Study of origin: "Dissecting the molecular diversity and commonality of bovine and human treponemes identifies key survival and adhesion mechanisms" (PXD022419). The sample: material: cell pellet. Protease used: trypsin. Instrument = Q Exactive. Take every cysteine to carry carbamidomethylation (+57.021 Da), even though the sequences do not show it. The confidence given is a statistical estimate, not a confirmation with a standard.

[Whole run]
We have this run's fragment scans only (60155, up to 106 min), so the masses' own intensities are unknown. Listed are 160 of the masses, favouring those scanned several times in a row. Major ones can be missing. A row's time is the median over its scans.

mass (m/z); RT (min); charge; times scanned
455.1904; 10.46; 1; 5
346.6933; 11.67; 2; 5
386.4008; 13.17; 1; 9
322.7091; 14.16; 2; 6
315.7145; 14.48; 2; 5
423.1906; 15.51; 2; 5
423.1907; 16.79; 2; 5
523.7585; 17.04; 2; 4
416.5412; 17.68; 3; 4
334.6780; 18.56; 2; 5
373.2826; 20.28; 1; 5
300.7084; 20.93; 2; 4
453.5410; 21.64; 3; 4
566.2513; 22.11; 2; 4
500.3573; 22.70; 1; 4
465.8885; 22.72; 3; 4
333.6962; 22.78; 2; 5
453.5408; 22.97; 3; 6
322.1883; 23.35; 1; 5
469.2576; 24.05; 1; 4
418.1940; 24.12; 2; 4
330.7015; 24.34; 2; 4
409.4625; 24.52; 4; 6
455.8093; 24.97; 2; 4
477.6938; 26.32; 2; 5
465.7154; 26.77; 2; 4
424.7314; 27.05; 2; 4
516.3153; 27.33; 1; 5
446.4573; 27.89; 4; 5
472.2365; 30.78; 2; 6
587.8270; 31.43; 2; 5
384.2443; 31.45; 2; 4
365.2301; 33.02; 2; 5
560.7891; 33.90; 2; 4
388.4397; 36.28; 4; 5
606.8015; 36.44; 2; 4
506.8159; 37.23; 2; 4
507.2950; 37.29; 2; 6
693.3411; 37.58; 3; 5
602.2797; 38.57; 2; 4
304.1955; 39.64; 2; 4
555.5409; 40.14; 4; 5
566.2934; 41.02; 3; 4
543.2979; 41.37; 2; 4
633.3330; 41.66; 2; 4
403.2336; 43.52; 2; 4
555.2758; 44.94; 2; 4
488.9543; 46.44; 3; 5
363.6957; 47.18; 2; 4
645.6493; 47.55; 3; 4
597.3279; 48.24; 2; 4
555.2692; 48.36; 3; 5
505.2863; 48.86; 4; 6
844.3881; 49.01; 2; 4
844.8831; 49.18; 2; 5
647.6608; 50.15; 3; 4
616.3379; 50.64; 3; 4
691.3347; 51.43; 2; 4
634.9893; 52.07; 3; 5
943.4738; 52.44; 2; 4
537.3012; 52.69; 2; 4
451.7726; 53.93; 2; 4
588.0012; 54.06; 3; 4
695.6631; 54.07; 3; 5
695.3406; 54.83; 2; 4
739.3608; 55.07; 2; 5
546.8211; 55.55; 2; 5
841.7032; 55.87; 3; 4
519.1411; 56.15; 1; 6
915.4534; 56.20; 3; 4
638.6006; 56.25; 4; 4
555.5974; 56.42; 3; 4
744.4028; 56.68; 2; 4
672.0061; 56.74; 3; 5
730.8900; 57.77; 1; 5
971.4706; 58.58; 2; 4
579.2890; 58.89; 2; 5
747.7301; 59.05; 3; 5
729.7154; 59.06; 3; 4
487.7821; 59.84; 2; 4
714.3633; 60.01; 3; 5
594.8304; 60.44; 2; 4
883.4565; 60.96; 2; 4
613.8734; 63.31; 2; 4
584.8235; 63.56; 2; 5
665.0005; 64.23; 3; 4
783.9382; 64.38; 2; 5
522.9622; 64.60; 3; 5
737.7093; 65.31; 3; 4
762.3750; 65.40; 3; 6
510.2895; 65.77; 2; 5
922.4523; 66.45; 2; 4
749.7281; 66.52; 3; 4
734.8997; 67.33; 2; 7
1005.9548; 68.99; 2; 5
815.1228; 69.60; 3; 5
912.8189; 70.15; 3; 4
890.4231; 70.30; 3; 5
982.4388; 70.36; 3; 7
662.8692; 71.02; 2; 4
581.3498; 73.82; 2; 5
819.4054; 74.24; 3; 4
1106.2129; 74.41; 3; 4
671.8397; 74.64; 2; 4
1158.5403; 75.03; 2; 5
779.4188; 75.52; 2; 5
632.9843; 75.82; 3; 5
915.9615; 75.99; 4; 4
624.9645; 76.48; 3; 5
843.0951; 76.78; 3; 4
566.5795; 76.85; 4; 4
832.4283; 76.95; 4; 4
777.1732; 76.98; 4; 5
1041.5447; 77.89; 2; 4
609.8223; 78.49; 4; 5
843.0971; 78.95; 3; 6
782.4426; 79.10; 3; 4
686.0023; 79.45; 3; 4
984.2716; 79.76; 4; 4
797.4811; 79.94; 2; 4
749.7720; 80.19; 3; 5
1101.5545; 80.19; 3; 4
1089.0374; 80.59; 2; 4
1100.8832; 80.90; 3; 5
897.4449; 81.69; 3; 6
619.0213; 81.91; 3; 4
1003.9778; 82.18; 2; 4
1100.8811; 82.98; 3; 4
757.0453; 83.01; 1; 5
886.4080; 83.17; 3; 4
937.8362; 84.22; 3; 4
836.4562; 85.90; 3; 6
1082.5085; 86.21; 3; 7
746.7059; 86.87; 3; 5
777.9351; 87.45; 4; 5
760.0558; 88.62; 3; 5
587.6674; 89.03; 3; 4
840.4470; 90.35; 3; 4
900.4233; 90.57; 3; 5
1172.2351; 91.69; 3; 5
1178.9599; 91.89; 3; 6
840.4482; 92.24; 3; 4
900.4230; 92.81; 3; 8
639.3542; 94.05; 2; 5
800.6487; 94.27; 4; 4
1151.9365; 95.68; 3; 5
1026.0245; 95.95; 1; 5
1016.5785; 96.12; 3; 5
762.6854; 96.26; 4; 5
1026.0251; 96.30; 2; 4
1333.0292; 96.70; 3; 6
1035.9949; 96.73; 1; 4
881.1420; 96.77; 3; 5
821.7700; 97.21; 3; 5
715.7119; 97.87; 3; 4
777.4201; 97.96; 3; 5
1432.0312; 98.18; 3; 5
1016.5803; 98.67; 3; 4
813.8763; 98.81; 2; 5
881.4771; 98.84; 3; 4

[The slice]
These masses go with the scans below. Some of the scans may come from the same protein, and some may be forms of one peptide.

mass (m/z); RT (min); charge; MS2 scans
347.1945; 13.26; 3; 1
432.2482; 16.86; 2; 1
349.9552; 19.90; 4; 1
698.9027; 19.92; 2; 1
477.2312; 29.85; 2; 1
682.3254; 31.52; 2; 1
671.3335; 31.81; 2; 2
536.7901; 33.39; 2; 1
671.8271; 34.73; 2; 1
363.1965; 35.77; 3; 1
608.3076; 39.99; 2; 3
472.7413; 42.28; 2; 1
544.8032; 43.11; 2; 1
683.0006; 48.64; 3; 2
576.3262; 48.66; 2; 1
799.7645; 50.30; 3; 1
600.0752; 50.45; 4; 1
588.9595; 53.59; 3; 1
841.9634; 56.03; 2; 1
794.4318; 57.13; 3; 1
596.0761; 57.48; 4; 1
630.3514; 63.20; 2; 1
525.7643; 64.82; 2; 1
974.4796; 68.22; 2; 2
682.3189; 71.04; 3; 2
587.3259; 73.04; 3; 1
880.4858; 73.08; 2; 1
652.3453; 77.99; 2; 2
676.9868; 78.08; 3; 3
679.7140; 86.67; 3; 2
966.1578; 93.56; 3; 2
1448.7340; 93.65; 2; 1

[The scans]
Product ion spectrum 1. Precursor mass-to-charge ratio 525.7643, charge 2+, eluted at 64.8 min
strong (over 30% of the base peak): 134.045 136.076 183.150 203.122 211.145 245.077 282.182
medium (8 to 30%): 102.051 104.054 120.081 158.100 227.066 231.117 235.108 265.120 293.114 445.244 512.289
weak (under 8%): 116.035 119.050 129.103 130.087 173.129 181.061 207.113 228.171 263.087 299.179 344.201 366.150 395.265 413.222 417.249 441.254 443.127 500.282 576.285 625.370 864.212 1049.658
Assignments: 134.045: y1, 263.087: y2, 231.117: b2, 344.201: b3, 441.254: b4, 625.370: b6, 116.035: y1-H2O, 245.077: y2-H2O, 203.122: a2, 183.150: internal IP-CO, 207.113: internal AY-CO, 211.145: internal IP, 235.108: internal AY, 265.120: internal YE-CO, 282.182: internal PIA, 293.114: internal YE, 395.265: internal IPIA, 445.244: internal PIAY, 104.054: immonium M, 136.076: immonium Y
Top hit: MVIPIAYED
Conf.: firm, 99%
Source protein: Ribonuclease Z (rnz, A0AAE6IW99, Treponema phagedenis)

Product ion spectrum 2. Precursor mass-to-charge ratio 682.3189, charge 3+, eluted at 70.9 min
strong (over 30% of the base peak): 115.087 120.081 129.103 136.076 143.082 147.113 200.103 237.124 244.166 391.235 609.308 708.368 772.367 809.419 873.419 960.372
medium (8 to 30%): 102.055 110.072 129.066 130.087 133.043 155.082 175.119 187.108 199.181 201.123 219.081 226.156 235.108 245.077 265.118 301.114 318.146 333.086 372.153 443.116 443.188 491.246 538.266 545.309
Assignments: 147.113: y1, 244.166: y2, 391.235: y3, 538.266: y4, 609.308: y5, 772.367: y6, 873.419: y7, 143.082: b2, 200.103: b3, 443.188: b6, 960.372: b10, 129.103: y1-H2O, 130.087: y1-NH3, 226.156: y2-H2O, 545.309: y5-CH4SO, 708.368: y6-CH4SO, 809.419: y7-CH4SO, 115.087: a2, 129.066: internal AG, 219.081: internal AM[Oxidation], 235.108: internal YA, 237.124: internal TY-CO, 245.077: internal ED, 265.118: internal TY, 301.114: internal GAGD, 333.086: internal GDC, 102.055: immonium E, 120.081: immonium F, 133.043: immonium C(cam), 136.076: immonium Y
Top hit: AAGAGDCIEDVLTYAM[Oxidation]FPK
Conf.: firm, 99%
Source protein: Oxaloacetate decarboxylase alpha chain (oadA, A0A0B7GW12, Treponema phagedenis)

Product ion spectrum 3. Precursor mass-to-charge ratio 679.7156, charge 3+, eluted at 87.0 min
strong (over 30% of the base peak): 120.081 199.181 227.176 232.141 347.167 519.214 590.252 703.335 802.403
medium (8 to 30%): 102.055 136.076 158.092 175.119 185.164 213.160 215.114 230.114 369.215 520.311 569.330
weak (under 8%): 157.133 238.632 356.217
Assignments: 175.119: y1, 232.141: y2, 347.167: y3, 519.214: y5, 590.252: y6, 703.335: y7, 802.403: y8, 227.176: b2, 356.217: b3, 569.330: b5, 158.092: y1-NH3, 215.114: y2-NH3, 199.181: a2, 185.164: internal IV-CO, 213.160: internal IV, 102.055: immonium E
Top hit: IIEVNPLTEIIVLAGDDGR
Conf.: firm, 99%
Source protein: PSP1 C-terminal domain protein (TPHV1_80048, A0A0B7H230, Treponema phagedenis)

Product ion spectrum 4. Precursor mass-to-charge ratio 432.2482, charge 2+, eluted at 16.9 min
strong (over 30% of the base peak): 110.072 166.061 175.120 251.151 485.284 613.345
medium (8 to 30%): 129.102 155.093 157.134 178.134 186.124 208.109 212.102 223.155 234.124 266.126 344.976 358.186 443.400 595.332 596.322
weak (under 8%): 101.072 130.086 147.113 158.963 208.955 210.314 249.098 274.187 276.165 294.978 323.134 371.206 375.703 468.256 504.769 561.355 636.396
Assignments: 175.120: y1, 274.187: y2, 485.284: y4, 613.345: y5, 375.703: y6^2+, 251.151: b2, 371.206: y3-NH3, 468.256: y4-NH3, 596.322: y5-NH3, 223.155: a2, 212.102: internal PN, 266.126: internal HQ, 101.072: immonium Q, 110.072: immonium H
Top hit: LHQPNVR
Conf.: firm, 99%
Source protein: Peptide chain release factor 3 (prfC, A0A0B7GX67, Treponema phagedenis)

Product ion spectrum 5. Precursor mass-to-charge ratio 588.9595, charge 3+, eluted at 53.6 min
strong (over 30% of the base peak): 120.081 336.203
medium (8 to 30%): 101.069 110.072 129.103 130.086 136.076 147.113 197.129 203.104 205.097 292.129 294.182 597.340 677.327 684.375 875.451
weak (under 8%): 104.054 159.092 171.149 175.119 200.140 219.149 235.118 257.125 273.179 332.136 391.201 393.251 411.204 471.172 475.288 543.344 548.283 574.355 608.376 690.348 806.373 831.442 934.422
Assignments: 147.113: y1, 294.182: y2, 393.251: y3, 197.129: y3^2+, 597.340: y5, 684.375: y6, 831.442: y7, 336.203: b3, 548.283: b5, 677.327: b6, 806.373: b7, 934.422: b8, 129.103: y1-H2O, 130.086: y1-NH3, 171.149: a2, 205.097: internal GF, 235.118: internal HP, 292.129: internal FSG, 391.201: internal SGFV, 471.172: internal PDEE, 110.072: immonium H, 120.081: immonium F
Top hit: VVHPDEEQFSGFVFK
Conf.: firm, 99%
Source protein: Peptide chain release factor 3 (prfC, A0A0B7GX67, Treponema phagedenis)

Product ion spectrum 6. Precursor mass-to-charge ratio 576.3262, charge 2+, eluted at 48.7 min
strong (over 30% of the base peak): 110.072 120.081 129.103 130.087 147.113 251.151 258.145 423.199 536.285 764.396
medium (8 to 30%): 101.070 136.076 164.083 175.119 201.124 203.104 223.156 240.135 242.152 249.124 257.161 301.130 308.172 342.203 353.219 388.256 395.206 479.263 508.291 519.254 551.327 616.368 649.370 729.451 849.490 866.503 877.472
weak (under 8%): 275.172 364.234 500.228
Assignments: 147.113: y1, 275.172: y2, 388.256: y3, 649.370: y5, 849.490: y7, 764.396: b6, 877.472: b7, 129.103: y1-H2O, 130.087: y1-NH3, 257.161: y2-H2O, 258.145: y2-NH3, 101.070: immonium Q, 120.081: immonium F
Top hit: [Acetyl]-IFLSNFIQK
Conf.: good, 95%
Source protein: Uncharacterized protein (TPE_2287, S6A4T6, Treponema pedis)

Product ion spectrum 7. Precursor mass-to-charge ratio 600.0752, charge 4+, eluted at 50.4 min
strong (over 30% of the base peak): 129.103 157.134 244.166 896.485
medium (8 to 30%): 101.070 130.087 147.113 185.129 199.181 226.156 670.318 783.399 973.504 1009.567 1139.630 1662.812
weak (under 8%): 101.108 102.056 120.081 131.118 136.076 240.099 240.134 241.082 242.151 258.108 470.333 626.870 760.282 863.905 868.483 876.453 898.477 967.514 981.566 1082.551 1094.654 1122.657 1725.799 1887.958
Assignments: 147.113: y1, 244.166: y2, 470.333: y4, 1139.630: y10, 626.870: y11^2+, 185.129: b2, 129.103: y1-H2O, 130.087: y1-NH3, 226.156: y2-H2O, 157.134: a2, 240.099: internal QE-H2O, 242.151: internal LQ, 258.108: internal QE, 101.070: immonium Q, 101.108: immonium K, 102.056: immonium E
Top hit: ALQEEKM[Oxidation]DALITERPADLLPK
Conf.: good, 90%
Source protein: Oxaloacetate decarboxylase alpha chain (oadA, A0A0B7GW12, Treponema phagedenis)

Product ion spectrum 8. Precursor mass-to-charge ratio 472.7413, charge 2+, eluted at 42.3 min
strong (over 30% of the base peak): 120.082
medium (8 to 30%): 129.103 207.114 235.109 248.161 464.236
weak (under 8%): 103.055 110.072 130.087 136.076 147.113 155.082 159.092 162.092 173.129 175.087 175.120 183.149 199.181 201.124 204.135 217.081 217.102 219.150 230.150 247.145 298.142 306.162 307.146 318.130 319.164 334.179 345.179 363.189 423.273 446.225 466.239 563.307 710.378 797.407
Assignments: 147.113: y1, 248.161: y2, 363.189: y3, 464.236: y4, 563.307: y5, 710.378: y6, 797.407: y7, 235.109: b2, 129.103: y1-H2O, 130.087: y1-NH3, 230.150: y2-H2O, 345.179: y3-H2O, 446.225: y4-H2O, 207.114: a2, 173.129: internal VT-CO, 201.124: internal VT, 217.081: internal TD, 219.150: internal FV-CO, 247.145: internal FV, 318.130: internal TDT, 334.179: internal SFV, 120.082: immonium F
Top hit: FSFVTDTK
Conf.: firm, 99%
Source protein: Ribonuclease Z (rnz, A0AAE6IW99, Treponema phagedenis)

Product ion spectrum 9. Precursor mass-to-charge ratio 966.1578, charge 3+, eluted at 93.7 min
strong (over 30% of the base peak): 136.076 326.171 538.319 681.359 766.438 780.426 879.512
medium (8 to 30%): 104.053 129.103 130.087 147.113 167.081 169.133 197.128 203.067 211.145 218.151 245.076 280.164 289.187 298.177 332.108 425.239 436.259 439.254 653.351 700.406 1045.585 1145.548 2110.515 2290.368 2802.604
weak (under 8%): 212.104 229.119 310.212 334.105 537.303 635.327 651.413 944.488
Assignments: 147.113: y1, 218.151: y2, 289.187: y3, 436.259: y4, 537.303: y5, 681.359: y7, 780.426: y8, 1145.548: y11, 211.145: b2, 310.212: b3, 439.254: b4, 538.319: b5, 651.413: b6, 766.438: b7, 879.512: b8, 129.103: y1-H2O, 130.087: y1-NH3, 1045.585: b10-H2O, 169.133: internal PV-CO, 197.128: internal PV, 203.067: internal SD, 229.119: internal VE, 245.076: internal DE, 280.164: internal IPS-H2O, 298.177: internal IPS, 326.171: internal PVE, 332.108: internal SDE, 334.105: internal MSD, 425.239: internal PVEV, 653.351: internal PVEVID, 104.053: immonium M, 136.076: immonium Y
Top hit: LPVEVIDIPSIMSDELDSYVGSTFAAK
Conf.: firm, 99%
Source protein: Peptide chain release factor 3 (prfC, A0A0B7GX67, Treponema phagedenis)

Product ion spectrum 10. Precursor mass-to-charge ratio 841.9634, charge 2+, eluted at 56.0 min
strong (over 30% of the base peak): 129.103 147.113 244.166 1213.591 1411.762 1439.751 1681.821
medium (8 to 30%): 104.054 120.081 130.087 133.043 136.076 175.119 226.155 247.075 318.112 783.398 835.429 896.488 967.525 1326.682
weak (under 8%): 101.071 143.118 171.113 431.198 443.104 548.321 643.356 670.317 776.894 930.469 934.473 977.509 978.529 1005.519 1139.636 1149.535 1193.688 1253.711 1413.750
Against scan 7, this peptide measures about 714.36 Da lighter. The peaks in common include that scan's y1, y2 and y10.
Assignments: 147.113: y1, 244.166: y2, 1139.636: y10, 247.075: b2, 318.112: b3, 431.198: b4, 930.469: b8, 1213.591: b11, 1326.682: b12, 1439.751: b13, 129.103: y1-H2O, 130.087: y1-NH3, 226.155: y2-H2O, 1411.762: a13, 104.054: immonium M
Top hit: MDALITERPADLLPK
Conf.: firm, 99%
Source protein: Oxaloacetate decarboxylase alpha chain (oadA, A0A0B7GW12, Treponema phagedenis)

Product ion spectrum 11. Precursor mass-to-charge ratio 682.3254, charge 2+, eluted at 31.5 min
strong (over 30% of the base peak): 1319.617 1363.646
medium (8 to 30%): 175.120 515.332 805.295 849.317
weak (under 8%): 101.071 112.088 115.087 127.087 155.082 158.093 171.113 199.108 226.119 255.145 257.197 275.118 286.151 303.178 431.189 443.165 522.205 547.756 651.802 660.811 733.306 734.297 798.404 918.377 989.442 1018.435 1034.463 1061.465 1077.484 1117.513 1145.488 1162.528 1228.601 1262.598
Assignments: 175.120: y1, 303.178: y2, 515.332: y4, 547.756: y9^2+, 1262.598: y11, 199.108: b2, 849.317: b8, 1061.465: b10, 158.093: y1-NH3, 286.151: y2-NH3, 1077.484: y9-NH3, 171.113: a2, 1363.646: prec, 101.071: immonium Q, 112.088: immonium R-NH3
Top hit: TPAPCNADLVQR + a sodium ion in place of a proton (+21.982 Da) (site open)
Conf.: good, 90%
Source protein: Oxaloacetate decarboxylase alpha chain (oadA, A0A0B7GW12, Treponema phagedenis)

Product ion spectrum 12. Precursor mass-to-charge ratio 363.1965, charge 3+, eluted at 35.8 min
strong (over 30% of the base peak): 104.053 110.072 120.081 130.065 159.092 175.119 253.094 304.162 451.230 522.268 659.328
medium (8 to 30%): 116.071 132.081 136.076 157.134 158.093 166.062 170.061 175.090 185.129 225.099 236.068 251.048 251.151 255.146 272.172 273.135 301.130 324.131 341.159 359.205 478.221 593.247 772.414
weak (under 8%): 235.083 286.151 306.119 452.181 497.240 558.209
Assignments: 175.119: y1, 272.172: y2, 359.205: y3, 522.268: y4, 659.328: y5, 772.414: y6, 158.093: y1-NH3, 255.146: y2-NH3, 175.090: a2, 157.134: internal AL-CO, 185.129: internal AL, 251.151: internal IH, 273.135: internal HY-CO, 301.130: internal HY, 104.053: immonium M, 110.072: immonium H, 136.076: immonium Y
Top hit: MALIHYSPR
Conf.: firm, 99%
Source protein: Ribonuclease Z (rnz, A0AAE6IW99, Treponema phagedenis)

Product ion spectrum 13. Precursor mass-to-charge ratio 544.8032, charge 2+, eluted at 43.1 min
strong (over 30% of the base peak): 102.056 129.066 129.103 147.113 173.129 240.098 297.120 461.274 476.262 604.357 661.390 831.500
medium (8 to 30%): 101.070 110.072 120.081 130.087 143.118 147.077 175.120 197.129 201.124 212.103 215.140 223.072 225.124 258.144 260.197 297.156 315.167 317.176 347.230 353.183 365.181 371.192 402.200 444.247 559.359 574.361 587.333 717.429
Assignments: 147.113: y1, 260.197: y2, 347.230: y3, 461.274: y4, 574.361: y5, 661.390: y6, 831.500: y8, 129.103: y1-H2O, 130.087: y1-NH3, 444.247: y4-NH3, 240.098: b2-H2O, 297.120: b3-H2O, 102.056: a1, 258.144: internal GLS, 297.156: internal SLN-H2O, 315.167: internal SLN, 402.200: internal SLNS, 101.070: immonium Q
Top hit: EQGLSLNSLK
Conf.: firm, 99%
Source protein: PSP1 C-terminal domain protein (TPHV1_80048, A0A0B7H230, Treponema phagedenis)

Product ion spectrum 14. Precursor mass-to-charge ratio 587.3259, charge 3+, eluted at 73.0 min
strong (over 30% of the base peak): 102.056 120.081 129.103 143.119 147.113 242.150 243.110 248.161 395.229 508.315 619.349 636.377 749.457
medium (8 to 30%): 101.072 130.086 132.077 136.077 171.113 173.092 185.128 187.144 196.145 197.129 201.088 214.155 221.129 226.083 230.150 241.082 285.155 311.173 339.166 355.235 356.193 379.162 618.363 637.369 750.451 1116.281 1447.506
Assignments: 147.113: y1, 248.161: y2, 395.229: y3, 508.315: y4, 636.377: y5, 749.457: y6, 171.113: b2, 285.155: b3, 129.103: y1-H2O, 130.086: y1-NH3, 230.150: y2-H2O, 618.363: y5-H2O, 619.349: y5-NH3, 143.119: a2, 173.092: internal AE-CO, 185.128: internal LA, 201.088: internal AE, 214.155: internal QL-CO, 242.150: internal QL, 243.110: internal NQ, 355.235: internal IQI, 356.193: internal LNQ, 101.072: immonium Q, 102.056: immonium E, 120.081: immonium F
Top hit: GLNQLAEEGVIQIFTK
Conf.: firm, 99%
Source protein: Peptide chain release factor 3 (prfC, A0A0B7GX67, Treponema phagedenis)

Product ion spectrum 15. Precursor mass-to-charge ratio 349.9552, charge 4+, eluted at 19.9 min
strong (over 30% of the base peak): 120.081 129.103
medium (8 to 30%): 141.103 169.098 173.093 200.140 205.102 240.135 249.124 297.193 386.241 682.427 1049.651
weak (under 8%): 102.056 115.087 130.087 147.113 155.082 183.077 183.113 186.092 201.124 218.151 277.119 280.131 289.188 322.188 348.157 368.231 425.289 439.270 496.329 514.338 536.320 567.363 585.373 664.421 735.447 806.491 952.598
Assignments: 147.113: y1, 218.151: y2, 289.188: y3, 386.241: y4, 514.338: y5, 585.373: y6, 682.427: y7, 952.598: y10, 1049.651: y11, 277.119: b2, 348.157: b3, 129.103: y1-H2O, 130.087: y1-NH3, 200.140: y2-H2O, 201.124: y2-NH3, 368.231: y4-H2O, 249.124: a2, 141.103: internal AP-CO, 169.098: internal AP, 240.135: internal APA, 297.193: internal AKP, 425.289: internal KPAK, 536.320: internal PAAKPA, 102.056: immonium E, 120.081: immonium F
Top hit: FEAPAAKPAKPAAK
Conf.: firm, 99%
Source protein: Oxaloacetate decarboxylase alpha chain (oadA, A0A0B7GW12, Treponema phagedenis)

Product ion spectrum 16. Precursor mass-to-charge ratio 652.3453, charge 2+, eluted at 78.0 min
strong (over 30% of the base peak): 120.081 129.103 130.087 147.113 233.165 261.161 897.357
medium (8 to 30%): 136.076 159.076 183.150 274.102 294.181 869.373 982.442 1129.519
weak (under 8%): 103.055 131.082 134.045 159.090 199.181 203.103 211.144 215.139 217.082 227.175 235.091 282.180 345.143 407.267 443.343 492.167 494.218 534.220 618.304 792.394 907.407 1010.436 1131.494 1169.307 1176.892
Assignments: -
Top hit: unidentified

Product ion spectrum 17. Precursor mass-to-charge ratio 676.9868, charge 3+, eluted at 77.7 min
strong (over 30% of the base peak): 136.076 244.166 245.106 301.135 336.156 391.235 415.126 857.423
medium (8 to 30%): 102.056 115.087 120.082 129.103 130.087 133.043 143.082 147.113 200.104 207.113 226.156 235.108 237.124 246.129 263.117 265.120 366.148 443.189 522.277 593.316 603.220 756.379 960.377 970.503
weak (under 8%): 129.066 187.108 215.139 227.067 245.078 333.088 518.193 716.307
Relative to scan 2, this peptide measures about 16.00 Da lighter. Shared peaks include scan 2's b2, b3, b6, b10, y1, y2 and y3. Shifted by that mass: that scan's y4 to 522.277, y5 to 593.316, y6 to 756.379, y7 to 857.423.
Assignments: 147.113: y1, 244.166: y2, 391.235: y3, 522.277: y4, 593.316: y5, 756.379: y6, 857.423: y7, 970.503: y8, 143.082: b2, 200.104: b3, 443.189: b6, 603.220: b7, 716.307: b8, 960.377: b10, 129.103: y1-H2O, 130.087: y1-NH3, 226.156: y2-H2O, 115.087: a2, 129.066: internal AG, 207.113: internal YA-CO, 215.139: internal LT, 227.067: internal ED-H2O, 235.108: internal YA, 237.124: internal TY-CO, 245.078: internal ED, 265.120: internal TY, 333.088: internal GDC, 336.156: internal TYA, 366.148: internal YAM, 518.193: internal DCIE, 102.056: immonium E, 120.082: immonium F, 133.043: immonium C(cam), 136.076: immonium Y
Top hit: AAGAGDCIEDVLTYAMFPK
Conf.: firm, 99%
Source protein: Oxaloacetate decarboxylase alpha chain (oadA, A0A0B7GW12, Treponema phagedenis)

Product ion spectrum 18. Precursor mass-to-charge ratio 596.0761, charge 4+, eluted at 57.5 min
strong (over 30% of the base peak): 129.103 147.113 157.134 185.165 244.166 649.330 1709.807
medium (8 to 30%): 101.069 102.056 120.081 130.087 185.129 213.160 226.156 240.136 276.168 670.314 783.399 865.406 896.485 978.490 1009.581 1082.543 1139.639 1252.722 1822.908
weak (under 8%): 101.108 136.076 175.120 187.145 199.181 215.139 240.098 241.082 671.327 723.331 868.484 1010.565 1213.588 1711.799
Relative to scan 7, this peptide measures about 16.00 Da lighter. Recurring here: scan 7's b2, y1, y2 and y10.
Assignments: 147.113: y1, 244.166: y2, 1139.639: y10, 1252.722: y11, 185.129: b2, 129.103: y1-H2O, 130.087: y1-NH3, 226.156: y2-H2O, 157.134: a2, 101.108: immonium K, 102.056: immonium E
Top hit: ALQEEKMDALITERPADLLPK
Conf.: good, 90%
Source protein: Oxaloacetate decarboxylase alpha chain (oadA, A0A0B7GW12, Treponema phagedenis)

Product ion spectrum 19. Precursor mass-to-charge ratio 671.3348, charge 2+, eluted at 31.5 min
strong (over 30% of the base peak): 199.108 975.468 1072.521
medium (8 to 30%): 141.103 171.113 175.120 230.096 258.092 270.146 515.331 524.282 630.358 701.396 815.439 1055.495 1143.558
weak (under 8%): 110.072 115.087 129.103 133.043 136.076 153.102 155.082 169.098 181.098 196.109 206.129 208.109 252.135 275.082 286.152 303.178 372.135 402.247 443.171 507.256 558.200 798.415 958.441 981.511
Against scan 11, the neutral mass is about 21.98 Da lighter. The peaks in common include scan 11's b2, y1, y2 and y4.
Assignments: 175.120: y1, 303.178: y2, 402.247: y3, 515.331: y4, 630.358: y5, 701.396: y6, 815.439: y7, 975.468: y8, 1072.521: y9, 1143.558: y10, 199.108: b2, 270.146: b3, 286.152: y2-NH3, 798.415: y7-NH3, 958.441: y8-NH3, 1055.495: y9-NH3, 181.098: b2-H2O, 252.135: b3-H2O, 171.113: a2, 141.103: internal PA-CO, 169.098: internal PA, 230.096: internal PC-CO, 258.092: internal PC, 275.082: internal CN, 372.135: internal PCN, 443.171: internal APCN, 558.200: internal PCNAD, 133.043: immonium C(cam)
Top hit: TPAPCNADLVQR
Conf.: firm, 99%
Source protein: Oxaloacetate decarboxylase alpha chain (oadA, A0A0B7GW12, Treponema phagedenis)

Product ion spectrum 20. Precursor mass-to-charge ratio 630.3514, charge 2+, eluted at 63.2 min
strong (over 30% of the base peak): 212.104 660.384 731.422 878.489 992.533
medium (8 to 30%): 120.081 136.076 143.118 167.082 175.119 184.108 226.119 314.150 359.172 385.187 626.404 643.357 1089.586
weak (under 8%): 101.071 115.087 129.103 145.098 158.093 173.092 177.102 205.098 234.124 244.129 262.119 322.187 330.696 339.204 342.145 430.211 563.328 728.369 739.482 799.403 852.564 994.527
Assignments: 175.119: y1, 322.187: y2, 563.328: y4, 660.384: y5, 330.696: y5^2+, 731.422: y6, 878.489: y7, 992.533: y8, 1089.586: y9, 158.093: y1-NH3, 643.357: y5-NH3, 143.118: a2, 184.108: internal PN-CO, 212.104: internal PN, 226.119: internal PQ, 234.124: internal NF-CO, 262.119: internal NF, 339.204: internal PQI, 359.172: internal PNF, 430.211: internal PNFA, 101.071: immonium Q, 120.081: immonium F
Top hit: GIPNFAPQIFR
Conf.: firm, 99%
Source protein: Peptide chain release factor 3 (prfC, A0A0B7GX67, Treponema phagedenis)
Likely interfering peptide: TAAYLIPILQR [z=2] - 173.092: b2, 244.129: b3, 626.404: y5, 739.482: y6, 852.564: y7

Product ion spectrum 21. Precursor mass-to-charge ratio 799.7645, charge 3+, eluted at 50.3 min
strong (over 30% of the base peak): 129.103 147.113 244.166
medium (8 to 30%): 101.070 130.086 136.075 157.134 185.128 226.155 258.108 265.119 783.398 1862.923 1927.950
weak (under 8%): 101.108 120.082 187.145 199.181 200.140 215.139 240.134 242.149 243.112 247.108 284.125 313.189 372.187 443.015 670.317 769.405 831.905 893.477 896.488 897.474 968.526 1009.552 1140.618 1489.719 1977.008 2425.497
Same neutral mass as scan 7, in a different charge state and at about the same time. The peaks in common include scan 7's b2, y1 and y2.
Assignments: 147.113: y1, 244.166: y2, 185.128: b2, 313.189: b3, 1927.950: b17, 129.103: y1-H2O, 130.086: y1-NH3, 226.155: y2-H2O, 157.134: a2, 187.145: internal IT-CO, 215.139: internal IT, 242.149: internal LQ, 258.108: internal QE, 284.125: internal PAD, 101.070: immonium Q, 101.108: immonium K
Top hit: ALQEEKM[Oxidation]DALITERPADLLPK
Conf.: good, 90%
Source protein: Oxaloacetate decarboxylase alpha chain (oadA, A0A0B7GW12, Treponema phagedenis)

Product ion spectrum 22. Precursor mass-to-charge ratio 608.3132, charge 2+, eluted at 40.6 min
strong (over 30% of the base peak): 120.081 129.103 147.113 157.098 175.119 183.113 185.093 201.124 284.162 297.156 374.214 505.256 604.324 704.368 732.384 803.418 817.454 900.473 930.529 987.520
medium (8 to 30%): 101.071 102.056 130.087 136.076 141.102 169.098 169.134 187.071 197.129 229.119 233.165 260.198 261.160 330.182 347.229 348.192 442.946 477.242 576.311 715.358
Assignments: 175.119: y1, 374.214: y4, 505.256: y5, 604.324: y6, 732.384: y7, 803.418: y8, 900.473: y9, 229.119: b2, 715.358: y7-NH3, 102.056: a1, 201.124: a2, 297.156: internal PAQ, 101.071: immonium Q
Top hit: EVSPAQVMGAAR
Conf.: firm, 99%
Source protein: Ribonuclease Z (rnz, A0AAE6IW99, Treponema phagedenis)
Likely interfering peptide: SPVILQVSSGAR [z=2] - 185.093: b2, 284.162: b3, 477.242: y5, 576.311: y6, 704.368: y7, 817.454: y8

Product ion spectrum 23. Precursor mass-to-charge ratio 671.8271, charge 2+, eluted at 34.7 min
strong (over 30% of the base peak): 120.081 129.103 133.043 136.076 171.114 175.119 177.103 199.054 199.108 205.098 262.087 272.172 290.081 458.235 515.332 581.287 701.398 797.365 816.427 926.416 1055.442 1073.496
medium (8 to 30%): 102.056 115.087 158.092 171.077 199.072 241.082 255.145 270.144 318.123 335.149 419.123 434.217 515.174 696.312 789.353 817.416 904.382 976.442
Compared with scan 19, this peptide measures about 0.98 Da heavier. Recurring here: that scan's b2, b3, y1, y4 and y6. Shifted by that mass: scan 19's y7 to 816.427, y8 to 976.442, y9 to 1073.496.
Assignments: 175.119: y1, 515.332: y4, 701.398: y6, 816.427: y7, 976.442: y8, 1073.496: y9, 199.108: b2, 270.144: b3, 158.092: y1-NH3, 171.114: a2, 133.043: immonium C(cam)
Top hit: TPAPCN[Deamidated]ADLVQR
Conf.: firm, 99%
Source protein: Oxaloacetate decarboxylase alpha chain (oadA, A0A0B7GW12, Treponema phagedenis)

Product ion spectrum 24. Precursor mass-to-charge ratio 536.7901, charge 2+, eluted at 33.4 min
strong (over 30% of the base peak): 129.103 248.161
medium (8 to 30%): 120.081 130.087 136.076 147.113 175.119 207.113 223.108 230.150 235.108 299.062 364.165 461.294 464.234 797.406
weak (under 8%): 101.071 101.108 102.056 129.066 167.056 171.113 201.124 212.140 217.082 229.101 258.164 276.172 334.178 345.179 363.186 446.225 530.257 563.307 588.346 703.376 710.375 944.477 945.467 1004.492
Relative to scan 8, this peptide measures about 128.10 Da heavier. Recurring here: that scan's y1, y2, y3, y4, y5 and y7.
Assignments: 147.113: y1, 248.161: y2, 363.186: y3, 464.234: y4, 563.307: y5, 797.406: y7, 944.477: y8, 276.172: b2, 710.375: b6, 129.103: y1-H2O, 130.087: y1-NH3, 230.150: y2-H2O, 345.179: y3-H2O, 446.225: y4-H2O, 258.164: b2-H2O, 101.108: a1, 201.124: internal VT, 207.113: internal FS-CO, 217.082: internal TD, 235.108: internal FS, 334.178: internal SFV, 120.081: immonium F
Top hit: KFSFVTDTK
Conf.: firm, 99%
Source protein: Ribonuclease Z (rnz, A0AAE6IW99, Treponema phagedenis)

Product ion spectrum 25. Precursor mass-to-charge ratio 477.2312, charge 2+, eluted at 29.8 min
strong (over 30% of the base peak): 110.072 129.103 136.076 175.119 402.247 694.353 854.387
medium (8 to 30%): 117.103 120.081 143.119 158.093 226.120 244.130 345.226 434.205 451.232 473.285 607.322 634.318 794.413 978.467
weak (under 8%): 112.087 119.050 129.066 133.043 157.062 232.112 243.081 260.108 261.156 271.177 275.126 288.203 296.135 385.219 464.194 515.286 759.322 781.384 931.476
Assignments: 175.119: y1, 451.232: y3, 607.322: y5, 694.353: y6, 854.387: y7, 260.108: b2, 158.093: y1-NH3, 434.205: y3-NH3, 232.112: a2, 226.120: internal SGV-H2O, 244.130: internal SGV, 112.087: immonium R-NH3, 120.081: immonium F, 133.043: immonium C(cam)
Top hit: VCSGVFER
Conf.: firm, 99%
Source protein: Peptide chain release factor 3 (prfC, A0A0B7GX67, Treponema phagedenis)
Likely interfering peptide: ASDKIYYHHTGYAGGIR [z=4] - 288.203: y2, 345.226: y3, 402.247: y4, 473.285: y5, 515.286: b5, 794.413: y8, 931.476: y9, 978.467: b8

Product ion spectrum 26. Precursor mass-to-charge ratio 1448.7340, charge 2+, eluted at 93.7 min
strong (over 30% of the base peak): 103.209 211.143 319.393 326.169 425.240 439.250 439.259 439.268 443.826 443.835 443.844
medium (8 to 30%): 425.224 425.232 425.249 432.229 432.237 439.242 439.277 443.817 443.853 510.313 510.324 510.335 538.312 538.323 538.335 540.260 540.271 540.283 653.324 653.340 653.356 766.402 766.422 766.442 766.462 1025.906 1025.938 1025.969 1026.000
Same neutral mass as scan 9, in a different charge state and at about the same time. Recurring here: that scan's b2, b4, b5 and b7.
Assignments: 211.143: b2, 439.259: b4, 538.323: b5, 766.442: b7
Top hit: LPVEVIDIPSIMSDELDSYVGSTFAAK
Conf.: tentative, 60%
Other possibilities: something unlisted (tentative, 40%)
Source protein: Peptide chain release factor 3 (prfC, A0A0B7GX67, Treponema phagedenis), if the peptide is right

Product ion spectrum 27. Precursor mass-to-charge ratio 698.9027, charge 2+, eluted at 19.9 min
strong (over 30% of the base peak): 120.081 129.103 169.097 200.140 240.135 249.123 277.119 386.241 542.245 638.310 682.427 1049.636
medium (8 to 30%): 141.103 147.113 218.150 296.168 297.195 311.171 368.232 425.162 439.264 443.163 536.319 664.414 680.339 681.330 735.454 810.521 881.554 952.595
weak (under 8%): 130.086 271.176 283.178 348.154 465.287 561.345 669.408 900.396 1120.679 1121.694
The same neutral mass as scan 15, in a different charge state and at about the same time. Recurring here: scan 15's b2, b3, y1, y2, y4, y7, y10 and y11.
Assignments: 147.113: y1, 218.150: y2, 386.241: y4, 682.427: y7, 810.521: y8, 881.554: y9, 952.595: y10, 1049.636: y11, 1120.679: y12, 277.119: b2, 348.154: b3, 129.103: y1-H2O, 130.086: y1-NH3, 200.140: y2-H2O, 271.176: y3-H2O, 368.232: y4-H2O, 249.123: a2, 141.103: internal AP-CO, 169.097: internal AP, 240.135: internal APA, 297.195: internal AKP, 311.171: internal APAA, 536.319: internal PAAKPA, 120.081: immonium F
Top hit: FEAPAAKPAKPAAK
Conf.: firm, 99%
Source protein: Oxaloacetate decarboxylase alpha chain (oadA, A0A0B7GW12, Treponema phagedenis)

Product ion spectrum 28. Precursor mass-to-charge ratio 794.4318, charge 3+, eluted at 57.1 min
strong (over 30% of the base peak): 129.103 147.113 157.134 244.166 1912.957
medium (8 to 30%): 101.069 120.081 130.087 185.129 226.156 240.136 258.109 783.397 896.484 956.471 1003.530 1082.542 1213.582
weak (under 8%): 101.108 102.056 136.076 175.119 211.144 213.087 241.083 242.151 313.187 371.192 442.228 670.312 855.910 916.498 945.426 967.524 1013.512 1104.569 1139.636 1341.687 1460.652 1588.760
Same neutral mass as scan 18, in a different charge state and at about the same time. Shared peaks include that scan's b2, y1, y2 and y10.
Assignments: 147.113: y1, 244.166: y2, 1139.636: y10, 185.129: b2, 313.187: b3, 442.228: b4, 945.426: b8, 956.471: b17^2+, 129.103: y1-H2O, 130.087: y1-NH3, 226.156: y2-H2O, 157.134: a2, 211.144: internal LP, 242.151: internal LQ, 258.109: internal QE, 371.192: internal LQE, 101.108: immonium K, 102.056: immonium E
Top hit: ALQEEKMDALITERPADLLPK
Conf.: good, 90%
Source protein: Oxaloacetate decarboxylase alpha chain (oadA, A0A0B7GW12, Treponema phagedenis)

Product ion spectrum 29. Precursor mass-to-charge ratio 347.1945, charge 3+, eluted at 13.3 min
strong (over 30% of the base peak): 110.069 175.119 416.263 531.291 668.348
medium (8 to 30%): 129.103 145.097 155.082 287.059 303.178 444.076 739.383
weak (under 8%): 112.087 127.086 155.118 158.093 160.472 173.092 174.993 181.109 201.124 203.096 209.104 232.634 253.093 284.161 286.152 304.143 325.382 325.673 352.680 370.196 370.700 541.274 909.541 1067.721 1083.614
Assignments: 175.119: y1, 303.178: y2, 416.263: y3, 531.291: y4, 668.348: y5, 739.383: y6, 370.196: y6^2+, 158.093: y1-NH3, 286.152: y2-NH3, 325.673: y5-H2O^2+, 284.161: b3-NH3, 304.143: b6-NH3^2+, 145.097: internal AT-CO, 155.082: internal AT-H2O, 173.092: internal AT, 181.109: internal AH-CO, 209.104: internal AH, 253.093: internal HD, 110.069: immonium H, 112.087: immonium R-NH3
Top hit: KATAHDLQR
Conf.: firm, 99%
Source protein: PSP1 C-terminal domain protein (TPHV1_80048, A0A0B7H230, Treponema phagedenis)

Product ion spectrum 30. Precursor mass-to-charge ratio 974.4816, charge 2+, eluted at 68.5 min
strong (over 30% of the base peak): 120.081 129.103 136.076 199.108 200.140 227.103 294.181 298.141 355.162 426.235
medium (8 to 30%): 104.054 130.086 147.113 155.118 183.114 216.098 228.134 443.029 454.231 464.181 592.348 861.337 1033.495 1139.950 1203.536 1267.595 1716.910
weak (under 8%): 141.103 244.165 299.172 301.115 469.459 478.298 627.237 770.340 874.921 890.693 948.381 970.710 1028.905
Assignments: 147.113: y1, 294.181: y2, 478.298: y4, 592.348: y5, 1033.495: y8, 1267.595: y10, 228.134: b2, 454.231: b4, 129.103: y1-H2O, 130.086: y1-NH3, 200.140: a2, 426.235: a4, 298.141: internal PEA, 299.172: internal NAI, 301.115: internal DNA, 355.162: internal PEAG, 464.181: internal YDNA, 120.081: immonium F, 136.076: immonium Y
Top hit: NLPEAGVSFYYDNAIFK
Conf.: firm, 99%
Source protein: PSP1 C-terminal domain protein (TPHV1_80048, A0A0B7H230, Treponema phagedenis)

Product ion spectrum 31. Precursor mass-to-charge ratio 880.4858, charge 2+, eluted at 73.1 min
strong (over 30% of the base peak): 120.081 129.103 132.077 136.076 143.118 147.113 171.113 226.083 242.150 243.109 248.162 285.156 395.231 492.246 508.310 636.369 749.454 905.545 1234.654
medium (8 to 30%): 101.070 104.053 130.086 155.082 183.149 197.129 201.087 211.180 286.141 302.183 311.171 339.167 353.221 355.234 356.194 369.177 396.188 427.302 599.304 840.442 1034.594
The same neutral mass as scan 14, at another charge and at about the same time. The peaks in common include that scan's b2, b3, y1, y2, y3, y4, y5 and y6.
Assignments: 147.113: y1, 248.162: y2, 395.231: y3, 508.310: y4, 636.369: y5, 749.454: y6, 905.545: y8, 1034.594: y9, 1234.654: y11, 171.113: b2, 285.156: b3, 129.103: y1-H2O, 130.086: y1-NH3, 396.188: b4-NH3, 143.118: a2, 201.087: internal AE, 242.150: internal QL, 243.109: internal NQ, 286.141: internal EGV, 355.234: internal IQI, 356.194: internal LNQ, 101.070: immonium Q, 120.081: immonium F
Top hit: GLNQLAEEGVIQIFTK
Conf.: firm, 99%
Source protein: Peptide chain release factor 3 (prfC, A0A0B7GX67, Treponema phagedenis)

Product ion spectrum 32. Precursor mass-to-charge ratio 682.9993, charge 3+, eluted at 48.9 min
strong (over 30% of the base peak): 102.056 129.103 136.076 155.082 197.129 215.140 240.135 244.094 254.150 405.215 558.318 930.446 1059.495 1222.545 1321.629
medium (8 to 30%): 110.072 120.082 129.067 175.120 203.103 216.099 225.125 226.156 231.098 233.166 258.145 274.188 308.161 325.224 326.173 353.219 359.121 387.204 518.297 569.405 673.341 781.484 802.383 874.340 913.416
Assignments: 175.120: y1, 274.188: y2, 558.318: y4, 673.341: y5, 802.383: y6, 930.446: y7, 1059.495: y8, 1222.545: y9, 1321.629: y10, 913.416: y7-NH3, 225.125: b2-H2O, 326.173: b3-H2O, 102.056: a1, 215.140: a2, 155.082: internal PG, 203.103: internal TE-CO, 231.098: internal TE, 254.150: internal PGV, 353.219: internal PGVV, 110.072: immonium H, 120.082: immonium F, 136.076: immonium Y
Top hit: EITEPGVVYEQEDFHVR
Conf.: firm, 99%
Source protein: Ribonuclease Z (rnz, A0AAE6IW99, Treponema phagedenis)

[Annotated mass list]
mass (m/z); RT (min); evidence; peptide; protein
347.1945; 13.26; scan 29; KATAHDLQR; PSP1 C-terminal domain protein (A0A0B7H230)
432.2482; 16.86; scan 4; LHQPNVR; prfC
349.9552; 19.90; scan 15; FEAPAAKPAKPAAK; oadA
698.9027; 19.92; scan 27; FEAPAAKPAKPAAK; oadA
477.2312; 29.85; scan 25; VCSGVFER; prfC
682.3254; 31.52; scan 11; TPAPCNADLVQR plus a sodium ion in place of a proton (+21.982 Da), site not determined; oadA
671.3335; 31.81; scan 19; TPAPCNADLVQR; oadA
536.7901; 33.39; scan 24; KFSFVTDTK; rnz
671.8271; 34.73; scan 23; TPAPCN[Deamidated]ADLVQR; oadA
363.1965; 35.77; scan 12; MALIHYSPR; rnz
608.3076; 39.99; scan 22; EVSPAQVMGAAR; rnz
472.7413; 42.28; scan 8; FSFVTDTK; rnz
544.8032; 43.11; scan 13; EQGLSLNSLK; PSP1 C-terminal domain protein (A0A0B7H230)
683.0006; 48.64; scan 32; EITEPGVVYEQEDFHVR; rnz
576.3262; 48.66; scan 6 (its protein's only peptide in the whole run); [Acetyl]-IFLSNFIQK; Uncharacterized protein (S6A4T6) (rests on one peptide)
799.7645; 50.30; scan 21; ALQEEKM[Oxidation]DALITERPADLLPK; oadA
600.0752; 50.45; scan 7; ALQEEKM[Oxidation]DALITERPADLLPK; oadA
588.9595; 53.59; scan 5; VVHPDEEQFSGFVFK; prfC
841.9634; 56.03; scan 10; MDALITERPADLLPK; oadA
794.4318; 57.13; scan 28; ALQEEKMDALITERPADLLPK; oadA
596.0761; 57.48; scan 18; ALQEEKMDALITERPADLLPK; oadA
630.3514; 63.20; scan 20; GIPNFAPQIFR; prfC
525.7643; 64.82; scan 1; MVIPIAYED; rnz
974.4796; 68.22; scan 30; NLPEAGVSFYYDNAIFK; PSP1 C-terminal domain protein (A0A0B7H230)
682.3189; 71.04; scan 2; AAGAGDCIEDVLTYAM[Oxidation]FPK; oadA
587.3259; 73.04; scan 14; GLNQLAEEGVIQIFTK; prfC
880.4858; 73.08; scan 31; GLNQLAEEGVIQIFTK; prfC
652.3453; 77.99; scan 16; unassigned; -
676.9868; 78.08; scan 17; AAGAGDCIEDVLTYAMFPK; oadA
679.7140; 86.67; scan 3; IIEVNPLTEIIVLAGDDGR; PSP1 C-terminal domain protein (A0A0B7H230)
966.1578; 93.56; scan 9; LPVEVIDIPSIMSDELDSYVGSTFAAK; prfC
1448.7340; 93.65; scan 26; LPVEVIDIPSIMSDELDSYVGSTFAAK (uncertain); prfC, if the peptide is right

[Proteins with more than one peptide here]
- Scans 1, 8, 12, 22, 24 and 32: 6 peptides of Ribonuclease Z (rnz, A0AAE6IW99, Treponema phagedenis). These scans cover residues 118-134, 190-201, 205-213, 265-273 and 300-308 of its 308 residues.
- Scans 2, 7, 10, 11, 15, 17, 18, 19, 21, 23, 27 and 28: 5 peptides of Oxaloacetate decarboxylase alpha chain (oadA, A0A0B7GW12, Treponema phagedenis). These scans cover residues 375-407, 418-436 and 452-465 of its 599 residues.
- Scans 3, 13, 29 and 30: 4 peptides of PSP1 C-terminal domain protein (TPHV1_80048, A0A0B7H230, Treponema phagedenis). These scans cover residues 100-108, 218-227 and 252-287 of its 307 residues.
- Scans 4, 5, 9, 14, 20, 25 and 31: 6 peptides of Peptide chain release factor 3 (prfC, A0A0B7GX67, Treponema phagedenis). These scans cover residues 201-227, 289-303, 321-328, 390-400 and 416-438 of its 533 residues. Scan 26 may belong here too.